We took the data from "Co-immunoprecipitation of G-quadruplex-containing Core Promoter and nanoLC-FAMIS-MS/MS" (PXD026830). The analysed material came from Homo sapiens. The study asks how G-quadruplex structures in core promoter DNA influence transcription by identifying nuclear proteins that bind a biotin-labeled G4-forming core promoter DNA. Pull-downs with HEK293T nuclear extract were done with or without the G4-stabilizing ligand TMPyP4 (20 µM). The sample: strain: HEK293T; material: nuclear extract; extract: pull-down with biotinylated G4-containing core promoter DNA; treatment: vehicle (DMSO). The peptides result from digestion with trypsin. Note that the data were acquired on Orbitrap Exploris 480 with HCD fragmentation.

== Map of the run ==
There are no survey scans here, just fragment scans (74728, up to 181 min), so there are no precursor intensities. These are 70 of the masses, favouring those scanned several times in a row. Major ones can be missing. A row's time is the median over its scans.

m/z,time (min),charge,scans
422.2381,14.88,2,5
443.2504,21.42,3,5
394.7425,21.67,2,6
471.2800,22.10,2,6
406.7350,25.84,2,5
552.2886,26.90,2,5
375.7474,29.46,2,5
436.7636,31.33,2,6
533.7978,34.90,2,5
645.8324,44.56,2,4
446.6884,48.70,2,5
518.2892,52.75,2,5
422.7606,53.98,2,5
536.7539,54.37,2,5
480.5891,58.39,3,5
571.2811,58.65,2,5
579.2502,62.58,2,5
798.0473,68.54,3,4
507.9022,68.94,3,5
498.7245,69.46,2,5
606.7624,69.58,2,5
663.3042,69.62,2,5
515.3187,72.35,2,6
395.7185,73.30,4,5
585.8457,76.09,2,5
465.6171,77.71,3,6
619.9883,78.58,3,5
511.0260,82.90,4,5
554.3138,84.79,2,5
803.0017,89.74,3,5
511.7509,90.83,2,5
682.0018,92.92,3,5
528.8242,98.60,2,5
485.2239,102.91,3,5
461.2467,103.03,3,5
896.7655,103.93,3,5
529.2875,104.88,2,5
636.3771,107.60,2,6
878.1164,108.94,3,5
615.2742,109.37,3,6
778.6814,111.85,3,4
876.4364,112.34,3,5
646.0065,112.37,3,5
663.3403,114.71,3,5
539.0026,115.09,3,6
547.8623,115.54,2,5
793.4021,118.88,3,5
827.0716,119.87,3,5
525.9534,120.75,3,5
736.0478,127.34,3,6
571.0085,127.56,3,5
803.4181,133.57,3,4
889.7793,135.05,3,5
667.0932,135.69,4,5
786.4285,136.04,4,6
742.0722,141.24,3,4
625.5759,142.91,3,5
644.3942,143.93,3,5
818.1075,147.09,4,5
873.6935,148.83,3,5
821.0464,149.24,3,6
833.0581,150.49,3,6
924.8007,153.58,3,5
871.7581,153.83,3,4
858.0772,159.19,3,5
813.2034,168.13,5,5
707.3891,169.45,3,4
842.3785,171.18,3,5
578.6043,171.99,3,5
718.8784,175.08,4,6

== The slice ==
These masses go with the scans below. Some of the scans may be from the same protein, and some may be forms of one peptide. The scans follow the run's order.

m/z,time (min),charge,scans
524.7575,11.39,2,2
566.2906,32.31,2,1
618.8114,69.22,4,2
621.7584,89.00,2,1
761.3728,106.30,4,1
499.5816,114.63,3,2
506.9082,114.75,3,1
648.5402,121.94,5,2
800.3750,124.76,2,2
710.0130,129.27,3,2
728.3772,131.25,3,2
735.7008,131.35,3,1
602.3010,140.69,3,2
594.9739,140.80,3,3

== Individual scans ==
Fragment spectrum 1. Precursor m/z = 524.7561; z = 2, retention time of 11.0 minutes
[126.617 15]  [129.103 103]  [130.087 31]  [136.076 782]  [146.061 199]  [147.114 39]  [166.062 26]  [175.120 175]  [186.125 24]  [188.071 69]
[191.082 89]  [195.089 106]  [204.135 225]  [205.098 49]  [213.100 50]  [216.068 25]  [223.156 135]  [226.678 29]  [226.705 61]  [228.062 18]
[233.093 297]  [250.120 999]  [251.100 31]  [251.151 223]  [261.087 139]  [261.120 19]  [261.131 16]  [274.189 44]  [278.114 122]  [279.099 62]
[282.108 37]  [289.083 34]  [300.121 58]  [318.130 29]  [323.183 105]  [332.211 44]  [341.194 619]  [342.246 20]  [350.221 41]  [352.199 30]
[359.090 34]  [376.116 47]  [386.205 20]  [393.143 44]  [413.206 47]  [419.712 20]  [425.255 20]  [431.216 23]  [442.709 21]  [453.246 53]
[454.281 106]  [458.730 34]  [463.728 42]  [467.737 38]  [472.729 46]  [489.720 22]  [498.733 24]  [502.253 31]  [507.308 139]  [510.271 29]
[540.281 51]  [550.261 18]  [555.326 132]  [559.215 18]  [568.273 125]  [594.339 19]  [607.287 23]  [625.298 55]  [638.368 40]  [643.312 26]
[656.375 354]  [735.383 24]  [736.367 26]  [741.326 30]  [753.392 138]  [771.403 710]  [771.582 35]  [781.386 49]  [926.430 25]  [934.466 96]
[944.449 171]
Assigned peaks: y1-H2O at 129.103, y1-NH3 at 130.087, Y immonium at 136.076, y1 at 147.114, y2-H2O at 186.125, internal HG at 195.089, y2 at 204.135, internal IH-CO at 223.156, a2 at 250.120, internal IH at 251.151, b2-NH3 at 261.087, b2 at 278.114, internal YD at 279.099, internal DTT-H2O at 300.121, internal DTT at 318.130, y3-H2O at 323.183, y3 at 341.194, internal TIH at 352.199, b3-NH3 at 376.116, y7 2+ at 386.205, b3 at 393.143, internal DTTI at 431.216, internal TTIH at 453.246, y4 at 454.281, y8-H2O 2+ at 458.730, y8 2+ at 467.737, y5 at 555.326, y6-H2O at 638.368, y6 at 656.375, y7-H2O at 753.392, y7 at 771.403, y8 at 934.466
Candidates:
#1 NYDTTIHGK	firm
Source protein: Unconventional myosin-Id (MYO1D, O94832)

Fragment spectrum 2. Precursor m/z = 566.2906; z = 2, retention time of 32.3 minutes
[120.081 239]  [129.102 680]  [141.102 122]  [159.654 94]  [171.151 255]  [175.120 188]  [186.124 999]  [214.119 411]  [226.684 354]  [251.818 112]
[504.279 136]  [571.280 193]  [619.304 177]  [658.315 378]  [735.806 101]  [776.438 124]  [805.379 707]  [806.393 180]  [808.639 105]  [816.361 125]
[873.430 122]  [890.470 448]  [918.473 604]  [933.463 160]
Assigned peaks: F immonium at 120.081, y1 at 175.120, a2 at 186.124, b2 at 214.119, y4 at 571.280, y5 at 658.315, y6 at 805.379, y7 at 918.473
Candidates:
#1 NVLFSC[+57.0215]HVR	firm
Source protein: Unconventional myosin-Id (MYO1D, O94832)

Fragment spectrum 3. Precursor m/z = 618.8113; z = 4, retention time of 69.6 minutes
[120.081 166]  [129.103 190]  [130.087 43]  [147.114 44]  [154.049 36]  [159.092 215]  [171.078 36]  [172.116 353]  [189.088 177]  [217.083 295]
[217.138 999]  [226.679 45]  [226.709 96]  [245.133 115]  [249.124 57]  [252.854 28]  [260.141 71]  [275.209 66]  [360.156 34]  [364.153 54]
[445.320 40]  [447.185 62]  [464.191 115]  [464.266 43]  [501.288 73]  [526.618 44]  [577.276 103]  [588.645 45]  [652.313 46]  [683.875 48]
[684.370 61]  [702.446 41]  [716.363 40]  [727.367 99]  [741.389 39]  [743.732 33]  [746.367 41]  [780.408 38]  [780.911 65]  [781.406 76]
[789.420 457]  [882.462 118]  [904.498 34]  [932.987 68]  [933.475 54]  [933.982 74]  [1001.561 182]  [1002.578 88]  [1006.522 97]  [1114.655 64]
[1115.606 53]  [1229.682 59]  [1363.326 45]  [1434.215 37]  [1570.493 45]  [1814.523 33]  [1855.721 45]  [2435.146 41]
Assigned peaks: F immonium at 120.081, y1-H2O at 129.103, y1-NH3 at 130.087, y1 at 147.114, W immonium at 159.092, internal SE-CO at 189.088, internal SE at 217.083, a2 at 217.138, b2 at 245.133, internal FT at 249.124, y2 at 275.209, internal SEF at 364.153, y4 at 445.320, internal PNHD at 464.191, y9 2+ at 501.288, y14 3+ at 526.618, internal PNHDL at 577.276, y15 3+ at 588.645, y12 2+ at 683.875, y12 2+ isotope at 684.370, y14-NH3 2+ at 780.911, y14-NH3 2+ isotope at 781.406, y14 2+ at 789.420, y15 2+ at 882.462, y16 2+ at 932.987, y9 at 1001.561, y17 2+ at 1006.522, y10 at 1114.655, y11 at 1229.682
Candidates:
#1 MISEFTWPNHDLPSDKEAVKK	firm
Source protein: Unconventional myosin-Id (MYO1D, O94832)

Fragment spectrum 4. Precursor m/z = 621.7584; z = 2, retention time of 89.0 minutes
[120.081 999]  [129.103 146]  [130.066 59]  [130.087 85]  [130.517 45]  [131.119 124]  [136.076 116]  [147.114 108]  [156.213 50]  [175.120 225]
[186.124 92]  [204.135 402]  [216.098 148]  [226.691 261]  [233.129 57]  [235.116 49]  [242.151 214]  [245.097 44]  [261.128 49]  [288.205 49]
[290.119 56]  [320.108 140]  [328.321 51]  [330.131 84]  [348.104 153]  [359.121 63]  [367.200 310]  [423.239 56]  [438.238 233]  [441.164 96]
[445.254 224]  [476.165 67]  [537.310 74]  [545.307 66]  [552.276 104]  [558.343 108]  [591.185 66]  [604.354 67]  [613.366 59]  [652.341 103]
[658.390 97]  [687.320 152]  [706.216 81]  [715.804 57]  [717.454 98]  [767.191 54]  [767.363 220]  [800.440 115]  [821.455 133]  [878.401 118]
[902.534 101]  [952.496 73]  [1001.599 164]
Assigned peaks: F immonium at 120.081, y1-H2O at 129.103, y1-NH3 at 130.087, Y immonium at 136.076, y1 at 147.114, y2-H2O at 186.124, y2 at 204.135, internal DDV at 330.131, y3 at 367.200, y4 at 438.238, internal Q[-17.0265]DDV at 441.164, b4 at 476.165, y5 at 537.310, b5 at 591.185, y6 at 652.341, b6 at 706.216, y7 at 767.363, y8 at 878.401
Candidates:
#1 C[+57.0215]GFQ[-17.0265]DDVAYGK	tentative
Source protein: Unconventional myosin-Id (MYO1D, O94832), if the peptide is right

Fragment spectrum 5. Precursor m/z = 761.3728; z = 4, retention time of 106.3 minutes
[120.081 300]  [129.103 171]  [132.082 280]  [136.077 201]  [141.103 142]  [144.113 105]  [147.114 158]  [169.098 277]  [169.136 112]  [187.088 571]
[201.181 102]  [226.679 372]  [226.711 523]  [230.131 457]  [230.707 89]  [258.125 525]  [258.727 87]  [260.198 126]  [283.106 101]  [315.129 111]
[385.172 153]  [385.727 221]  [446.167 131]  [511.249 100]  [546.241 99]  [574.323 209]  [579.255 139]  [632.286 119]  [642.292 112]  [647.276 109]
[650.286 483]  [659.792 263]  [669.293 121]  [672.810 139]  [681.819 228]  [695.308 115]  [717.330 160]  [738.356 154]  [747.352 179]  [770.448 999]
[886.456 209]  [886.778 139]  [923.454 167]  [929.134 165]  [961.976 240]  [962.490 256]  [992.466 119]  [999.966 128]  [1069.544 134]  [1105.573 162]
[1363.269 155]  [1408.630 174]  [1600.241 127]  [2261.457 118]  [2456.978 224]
Assigned peaks: F immonium at 120.081, y1-H2O at 129.103, Y immonium at 136.077, y1 at 147.114, a2 at 230.131, b2 at 258.125, y2 at 260.198, internal ANE at 315.129, y7 2+ at 385.727, y5 at 574.323, b12-NH3 2+ at 669.293, y7 at 770.448, y26 3+ at 929.134, y18 2+ at 961.976, b9 at 992.466, y20 2+ at 1069.544
Candidates:
#1 AWEGNYLASKPDTPQTSGTFVPVANELK with a sodium ion in place of a proton (+21.982 Da); the site is not settled	tentative
Source protein: Unconventional myosin-Id (MYO1D, O94832), if the peptide is right

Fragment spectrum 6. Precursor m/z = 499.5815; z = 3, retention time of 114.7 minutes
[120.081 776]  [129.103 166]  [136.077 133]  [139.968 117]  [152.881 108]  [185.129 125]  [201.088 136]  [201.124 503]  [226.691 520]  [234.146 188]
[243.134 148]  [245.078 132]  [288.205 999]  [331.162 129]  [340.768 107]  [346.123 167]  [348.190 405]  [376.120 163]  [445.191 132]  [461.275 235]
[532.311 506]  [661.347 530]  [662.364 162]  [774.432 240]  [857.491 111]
Assigned peaks: F immonium at 120.081, y1-H2O at 129.103, internal AL at 185.129, internal EA at 201.088, b2 at 201.124, y2 at 234.146, internal LE at 243.134, internal DE at 245.078, y3-NH3 at 331.162, y3 at 348.190, internal DEM at 376.120, b4 at 445.191, y4 at 461.275, y5 at 532.311, y6 at 661.347, y7 at 774.432
Candidates:
#1 VTDEMFLEALNSK	firm
Source protein: Unconventional myosin-Id (MYO1D, O94832)

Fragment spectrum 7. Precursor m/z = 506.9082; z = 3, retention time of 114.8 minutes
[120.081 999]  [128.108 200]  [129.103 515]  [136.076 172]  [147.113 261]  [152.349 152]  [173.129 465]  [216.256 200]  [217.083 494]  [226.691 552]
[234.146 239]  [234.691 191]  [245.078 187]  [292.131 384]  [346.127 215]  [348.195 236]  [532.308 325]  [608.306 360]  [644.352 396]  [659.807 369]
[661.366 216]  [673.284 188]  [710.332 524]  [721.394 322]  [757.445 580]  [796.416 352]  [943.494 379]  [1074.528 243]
Relative to scan 6, the neutral mass is about 21.98 Da heavier. Recurring here: that scan's y2 and y5. Moved by the same mass: scan 6's y7 to 796.416.
Assigned peaks: F immonium at 120.081, y1-H2O at 129.103, y1 at 147.113, a2 at 173.129, internal TD at 217.083, y2 at 234.146, internal DE at 245.078, internal TDE at 346.127, y5 at 532.308, y11 2+ at 659.807, y12 2+ at 710.332, y7 at 796.416, y8 at 943.494, y9 at 1074.528
Candidates:
#1 VTDEMFLEALNSK + a sodium ion in place of a proton (+21.982 Da) (site open)	good
Source protein: Unconventional myosin-Id (MYO1D, O94832)

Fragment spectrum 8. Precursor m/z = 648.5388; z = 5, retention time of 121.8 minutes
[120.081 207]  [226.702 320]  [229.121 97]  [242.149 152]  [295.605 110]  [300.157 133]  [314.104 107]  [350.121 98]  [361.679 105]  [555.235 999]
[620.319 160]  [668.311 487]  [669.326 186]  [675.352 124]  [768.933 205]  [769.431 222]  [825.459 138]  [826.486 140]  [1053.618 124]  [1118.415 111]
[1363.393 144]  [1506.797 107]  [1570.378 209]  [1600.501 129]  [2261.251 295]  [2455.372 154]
Assigned peaks: -
Candidates: no reliable match

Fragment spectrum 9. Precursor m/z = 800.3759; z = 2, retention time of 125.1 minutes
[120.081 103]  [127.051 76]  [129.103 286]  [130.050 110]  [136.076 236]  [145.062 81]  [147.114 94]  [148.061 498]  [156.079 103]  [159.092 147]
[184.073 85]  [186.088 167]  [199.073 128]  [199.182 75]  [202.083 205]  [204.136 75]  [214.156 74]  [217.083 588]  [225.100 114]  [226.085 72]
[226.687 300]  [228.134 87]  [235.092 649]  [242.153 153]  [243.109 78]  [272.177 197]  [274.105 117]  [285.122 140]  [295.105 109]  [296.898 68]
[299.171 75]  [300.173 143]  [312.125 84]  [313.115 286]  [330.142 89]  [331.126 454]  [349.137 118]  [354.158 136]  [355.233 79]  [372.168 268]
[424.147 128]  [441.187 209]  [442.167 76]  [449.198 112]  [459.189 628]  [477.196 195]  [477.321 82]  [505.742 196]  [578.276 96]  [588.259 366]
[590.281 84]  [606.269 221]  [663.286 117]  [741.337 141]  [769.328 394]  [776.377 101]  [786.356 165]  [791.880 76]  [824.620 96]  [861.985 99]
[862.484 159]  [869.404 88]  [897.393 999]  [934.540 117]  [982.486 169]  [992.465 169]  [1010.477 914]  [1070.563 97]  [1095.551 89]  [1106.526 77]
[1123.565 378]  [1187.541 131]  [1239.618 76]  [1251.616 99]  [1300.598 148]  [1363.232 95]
Assigned peaks: F immonium at 120.081, internal GS-H2O at 127.051, y1-H2O at 130.050, Y immonium at 136.076, internal GS at 145.062, y1 at 148.061, internal GGS-H2O at 184.073, internal QG at 186.088, internal GGS at 202.083, internal QL-CO at 214.156, y2-H2O at 217.083, internal HS at 225.100, y2 at 235.092, internal QL at 242.153, internal QGG at 243.109, y3-H2O at 274.105, internal LQG at 299.171, internal QGGS at 330.142, y4-H2O at 331.126, y4 at 349.137, b3-H2O at 354.158, internal QLL at 355.233, b3 at 372.168, b4-H2O at 441.187, b7 2+ at 449.198, y5-H2O at 459.189, y5 at 477.196, b8 2+ at 505.742, a5 at 578.276, b5-H2O at 588.259, y6 at 590.281, b5 at 606.269, a6 at 741.337, b6 at 769.328, b7 at 897.393, a8 at 982.486, b8-H2O at 992.465, b8 at 1010.477, b9-NH3 at 1106.526, b9 at 1123.565, b10 at 1251.616
Candidates:
#1 SFHSFYQLLQGGSE	firm
Source protein: Unconventional myosin-Id (MYO1D, O94832)

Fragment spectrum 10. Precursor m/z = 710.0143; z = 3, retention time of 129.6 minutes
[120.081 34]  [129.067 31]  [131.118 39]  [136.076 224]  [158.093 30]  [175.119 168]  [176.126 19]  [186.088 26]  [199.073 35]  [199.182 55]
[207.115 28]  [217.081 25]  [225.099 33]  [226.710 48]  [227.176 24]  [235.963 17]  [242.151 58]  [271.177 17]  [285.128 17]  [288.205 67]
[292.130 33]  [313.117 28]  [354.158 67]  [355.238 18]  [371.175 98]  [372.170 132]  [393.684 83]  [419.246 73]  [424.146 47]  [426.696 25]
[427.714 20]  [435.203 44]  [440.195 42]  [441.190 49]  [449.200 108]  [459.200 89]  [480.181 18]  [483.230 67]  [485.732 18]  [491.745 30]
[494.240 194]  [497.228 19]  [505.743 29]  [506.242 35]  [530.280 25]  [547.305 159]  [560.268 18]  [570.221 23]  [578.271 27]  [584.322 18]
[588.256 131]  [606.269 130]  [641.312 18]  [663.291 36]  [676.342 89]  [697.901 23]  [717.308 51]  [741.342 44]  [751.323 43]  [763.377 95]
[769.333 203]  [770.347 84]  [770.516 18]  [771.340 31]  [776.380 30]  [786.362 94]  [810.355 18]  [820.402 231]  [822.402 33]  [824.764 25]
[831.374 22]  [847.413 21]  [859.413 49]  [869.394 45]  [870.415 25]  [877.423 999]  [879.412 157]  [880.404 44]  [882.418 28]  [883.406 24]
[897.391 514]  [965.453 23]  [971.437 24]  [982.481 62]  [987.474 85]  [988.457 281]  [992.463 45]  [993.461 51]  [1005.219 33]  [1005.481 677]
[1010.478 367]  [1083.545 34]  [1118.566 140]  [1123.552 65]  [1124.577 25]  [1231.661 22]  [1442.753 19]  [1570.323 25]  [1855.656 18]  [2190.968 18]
Relative to scan 9, the neutral mass is about 528.28 Da heavier. The peaks in common include scan 9's b3, b5, b6, b7, b7 2+, b8, b8 2+ and b9. Moved by the same mass: that scan's y1 to 676.342 (y5 here), y2 to 763.377 (y6 here), y4 to 877.423 (y8 here), y5 to 1005.481 (y9 here), y6 to 1118.566 (y10 here).
Assigned peaks: F immonium at 120.081, Y immonium at 136.076, y1-NH3 at 158.093, y1 at 175.119, internal QG at 186.088, internal SE-H2O at 199.073, internal LL-CO at 199.182, a2 at 207.115, internal SE at 217.081, internal HS at 225.099, internal LL at 227.176, internal QL at 242.151, y2-NH3 at 271.177, y2 at 288.205, internal YQ at 292.130, b3-H2O at 354.158, internal QLL at 355.238, b3 at 372.170, y3 at 419.246, b7-H2O 2+ at 440.195, b4-H2O at 441.190, b7 2+ at 449.200, b4 at 459.200, y9-H2O 2+ at 494.240, b8-NH3 2+ at 497.228, b8 2+ at 505.743, b8 2+ isotope at 506.242, y4-NH3 at 530.280, y4 at 547.305, a5 at 578.271, b5-H2O at 588.256, b5 at 606.269, y5 at 676.342, a6 at 741.342, b6-H2O at 751.323, y6 at 763.377, b6 at 769.333, y7 at 820.402, y8-H2O at 859.413, a7 at 869.394, y8 at 877.423, b7 at 897.391, a8 at 982.481, y9-H2O at 987.474, y9-NH3 at 988.457, b8-H2O at 992.463, b8-H2O isotope at 993.461, y9 at 1005.481, b8 at 1010.478, y10 at 1118.566, b9 at 1123.552, y11 at 1231.661
Candidates:
#1 SFHSFYQLLQGGSEQMLR	firm
Source protein: Unconventional myosin-Id (MYO1D, O94832)

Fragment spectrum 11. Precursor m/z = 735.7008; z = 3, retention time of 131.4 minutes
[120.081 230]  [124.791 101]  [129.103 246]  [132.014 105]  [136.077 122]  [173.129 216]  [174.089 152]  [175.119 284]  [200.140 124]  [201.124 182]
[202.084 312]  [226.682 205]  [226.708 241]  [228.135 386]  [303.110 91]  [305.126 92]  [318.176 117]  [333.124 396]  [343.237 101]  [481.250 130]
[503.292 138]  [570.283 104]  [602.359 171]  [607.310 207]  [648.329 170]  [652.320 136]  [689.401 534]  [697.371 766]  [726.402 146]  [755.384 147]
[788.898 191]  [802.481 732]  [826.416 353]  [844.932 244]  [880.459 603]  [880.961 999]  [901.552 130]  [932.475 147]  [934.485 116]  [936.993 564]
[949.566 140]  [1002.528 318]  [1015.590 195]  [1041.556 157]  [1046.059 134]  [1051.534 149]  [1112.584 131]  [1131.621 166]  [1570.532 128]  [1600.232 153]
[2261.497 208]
Assigned peaks: Y immonium at 136.077, a2 at 174.089, y1 at 175.119, b2 at 202.084, a3 at 305.126, b3 at 333.124, y5 at 697.371, y6 at 826.416, y14 2+ at 844.932, y15 2+ at 880.459, y15 2+ isotope at 880.961, y16 2+ at 936.993, y17 2+ at 1002.528, y8 at 1041.556, y9 at 1112.584
Candidates:
#1 NSMIALVDNLASKEPYYVR plus a sodium ion in place of a proton (+21.982 Da), site not determined	good
Source protein: Unconventional myosin-Id (MYO1D, O94832)

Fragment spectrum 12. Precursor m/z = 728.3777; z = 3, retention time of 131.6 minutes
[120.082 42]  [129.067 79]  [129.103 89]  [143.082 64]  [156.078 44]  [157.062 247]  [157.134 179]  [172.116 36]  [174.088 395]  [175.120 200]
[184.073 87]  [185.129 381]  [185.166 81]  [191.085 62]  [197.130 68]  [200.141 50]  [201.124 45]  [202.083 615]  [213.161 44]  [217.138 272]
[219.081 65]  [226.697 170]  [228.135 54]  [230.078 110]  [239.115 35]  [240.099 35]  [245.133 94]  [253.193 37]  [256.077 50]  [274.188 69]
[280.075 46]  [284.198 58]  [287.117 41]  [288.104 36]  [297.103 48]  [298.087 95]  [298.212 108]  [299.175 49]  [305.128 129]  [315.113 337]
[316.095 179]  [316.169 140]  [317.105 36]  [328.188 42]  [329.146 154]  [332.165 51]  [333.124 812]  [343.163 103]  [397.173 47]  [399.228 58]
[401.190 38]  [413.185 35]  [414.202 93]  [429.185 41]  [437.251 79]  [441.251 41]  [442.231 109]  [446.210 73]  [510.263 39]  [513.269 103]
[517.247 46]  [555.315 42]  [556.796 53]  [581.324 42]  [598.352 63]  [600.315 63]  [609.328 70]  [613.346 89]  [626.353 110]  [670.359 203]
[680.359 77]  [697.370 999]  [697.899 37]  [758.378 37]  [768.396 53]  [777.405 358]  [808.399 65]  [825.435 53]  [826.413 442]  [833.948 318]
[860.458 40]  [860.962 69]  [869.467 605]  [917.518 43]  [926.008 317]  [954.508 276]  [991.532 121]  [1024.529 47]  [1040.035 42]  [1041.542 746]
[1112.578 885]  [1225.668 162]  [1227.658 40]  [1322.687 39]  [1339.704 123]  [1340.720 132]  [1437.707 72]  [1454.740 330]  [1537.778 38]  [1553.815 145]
Against scan 11, the neutral mass is about 21.97 Da lighter. The peaks in common include that scan's b2, b3, y1, y5, y6, y8 and y9. Moved by the same mass, divided by the ion's charge: that scan's y14 2+ to 833.948, y15 2+ to 869.467, y16 2+ to 926.008, y17 2+ to 991.532.
Assigned peaks: internal IA-CO at 157.134, a2 at 174.088, y1 at 175.120, b2-H2O at 184.073, internal IA at 185.129, internal LV-CO at 185.166, internal SM-CO at 191.085, internal NL-CO at 200.141, b2 at 202.083, internal LV at 213.161, internal MI-CO at 217.138, internal SM at 219.081, internal NL at 228.135, internal DN at 230.078, internal MI at 245.133, y2 at 274.188, internal ALV at 284.198, internal IAL at 298.212, internal NLA at 299.175, a3 at 305.128, b3-H2O at 315.113, b3-NH3 at 316.095, internal MIA at 316.169, internal LVD at 328.188, internal VDN at 329.146, internal SMI at 332.165, b3 at 333.124, internal DNL at 343.163, internal ALVD at 399.228, internal DNLA at 414.202, b4-NH3 at 429.185, y3 at 437.251, internal LVDN at 442.231, b4 at 446.210, b5 at 517.247, y9 2+ at 556.796, y4 at 600.315, y11 2+ at 670.359, y5 at 697.370, y13-H2O 2+ at 768.396, y13 2+ at 777.405, y6-H2O at 808.399, y14-NH3 2+ at 825.435, y6 at 826.413, y14 2+ at 833.948, y15-H2O 2+ at 860.458, y15-H2O 2+ isotope at 860.962, y15 2+ at 869.467, y16 2+ at 926.008, y7 at 954.508, y17 2+ at 991.532, y8 at 1041.542, y9 at 1112.578, y10 at 1225.668, y11-NH3 at 1322.687, y11 at 1339.704, y12-NH3 at 1437.707, y12 at 1454.740, y13 at 1553.815
Candidates:
#1 NSMIALVDNLASKEPYYVR	firm
Source protein: Unconventional myosin-Id (MYO1D, O94832)

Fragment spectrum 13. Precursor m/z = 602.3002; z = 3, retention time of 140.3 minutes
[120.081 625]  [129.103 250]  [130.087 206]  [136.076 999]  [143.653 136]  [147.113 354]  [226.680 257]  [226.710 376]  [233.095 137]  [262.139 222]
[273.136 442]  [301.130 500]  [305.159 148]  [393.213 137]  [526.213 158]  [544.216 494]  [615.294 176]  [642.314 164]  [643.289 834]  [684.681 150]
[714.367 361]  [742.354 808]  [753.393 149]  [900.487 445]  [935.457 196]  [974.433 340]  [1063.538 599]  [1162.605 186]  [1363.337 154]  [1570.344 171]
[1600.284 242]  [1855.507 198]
Assigned peaks: -
Candidates: no peptide assigned

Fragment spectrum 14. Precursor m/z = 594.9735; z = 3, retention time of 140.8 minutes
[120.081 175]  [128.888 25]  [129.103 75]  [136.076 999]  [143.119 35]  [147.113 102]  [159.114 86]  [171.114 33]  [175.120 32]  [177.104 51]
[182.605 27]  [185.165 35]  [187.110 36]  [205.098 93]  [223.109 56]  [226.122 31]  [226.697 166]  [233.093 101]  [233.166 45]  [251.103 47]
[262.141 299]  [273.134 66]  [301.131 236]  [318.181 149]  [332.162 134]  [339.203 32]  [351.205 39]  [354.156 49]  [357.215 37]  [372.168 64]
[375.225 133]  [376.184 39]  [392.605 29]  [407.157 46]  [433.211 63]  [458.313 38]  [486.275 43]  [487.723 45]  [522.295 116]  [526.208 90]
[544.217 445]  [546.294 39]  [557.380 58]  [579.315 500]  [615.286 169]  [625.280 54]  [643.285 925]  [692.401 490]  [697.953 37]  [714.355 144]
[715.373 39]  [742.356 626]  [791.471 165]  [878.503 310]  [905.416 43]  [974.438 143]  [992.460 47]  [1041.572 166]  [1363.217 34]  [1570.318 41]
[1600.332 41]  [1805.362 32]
Assigned peaks: F immonium at 120.081, y1-H2O at 129.103, Y immonium at 136.076, internal IG-CO at 143.119, y1 at 147.113, internal SV-CO at 159.114, internal IG at 171.114, internal GF-CO at 177.104, internal SV at 187.110, internal GF at 205.098, internal YS-CO at 223.109, internal YS-H2O at 233.093, internal YS at 251.103, y2 at 262.141, a2 at 273.134, b2 at 301.131, internal IGF at 318.181, b3-H2O at 354.156, y3-H2O at 357.215, b3 at 372.168, y3 at 375.225, internal YAGD at 407.157, internal GFID at 433.211, b9-H2O 2+ at 487.723, y4 at 522.295, b5-H2O at 526.208, b5 at 544.217, y5 at 579.315, b6-H2O at 625.280, b6 at 643.285, y6 at 692.401, a7 at 714.355, b7 at 742.356, y7 at 791.471, y8 at 878.503, b8 at 905.416, b9-H2O at 974.438, b9 at 992.460, y9 at 1041.572
Candidates:
#1 HYAGDVVYSVIGFIDK	firm
Source protein: Unconventional myosin-Id (MYO1D, O94832)

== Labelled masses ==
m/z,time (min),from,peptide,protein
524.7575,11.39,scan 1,NYDTTIHGK,MYO1D
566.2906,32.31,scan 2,NVLFSC[+57.0215]HVR,MYO1D
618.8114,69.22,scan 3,MISEFTWPNHDLPSDKEAVKK,MYO1D
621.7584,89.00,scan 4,C[+57.0215]GFQ[-17.0265]DDVAYGK (uncertain),"MYO1D, if the peptide is right"
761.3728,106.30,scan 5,"AWEGNYLASKPDTPQTSGTFVPVANELK and a sodium ion in place of a proton (+21.982 Da), position not fixed by the fragments (only a guess)","MYO1D, if the peptide is right"
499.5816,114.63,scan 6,VTDEMFLEALNSK,MYO1D
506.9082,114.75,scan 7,VTDEMFLEALNSK with a sodium ion in place of a proton (+21.982 Da) (unlocalised),MYO1D
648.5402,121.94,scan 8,unassigned,-
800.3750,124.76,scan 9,SFHSFYQLLQGGSE,MYO1D
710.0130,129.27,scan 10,SFHSFYQLLQGGSEQMLR,MYO1D
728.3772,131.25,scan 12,NSMIALVDNLASKEPYYVR,MYO1D
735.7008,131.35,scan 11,"NSMIALVDNLASKEPYYVR plus a sodium ion in place of a proton (+21.982 Da), site not determined",MYO1D
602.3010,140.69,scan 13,unassigned,-
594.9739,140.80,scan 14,HYAGDVVYSVIGFIDK,MYO1D

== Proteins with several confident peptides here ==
- Scans 1, 2, 3, 6, 7, 9, 10, 11, 12 and 14: 8 peptides of Unconventional myosin-Id (MYO1D, O94832). These scans cover residues 200-217, 367-375, 466-478, 507-522, 570-588, 641-661 and 856-864 of its 1006 residues. Scans 4 and 5 may belong here too.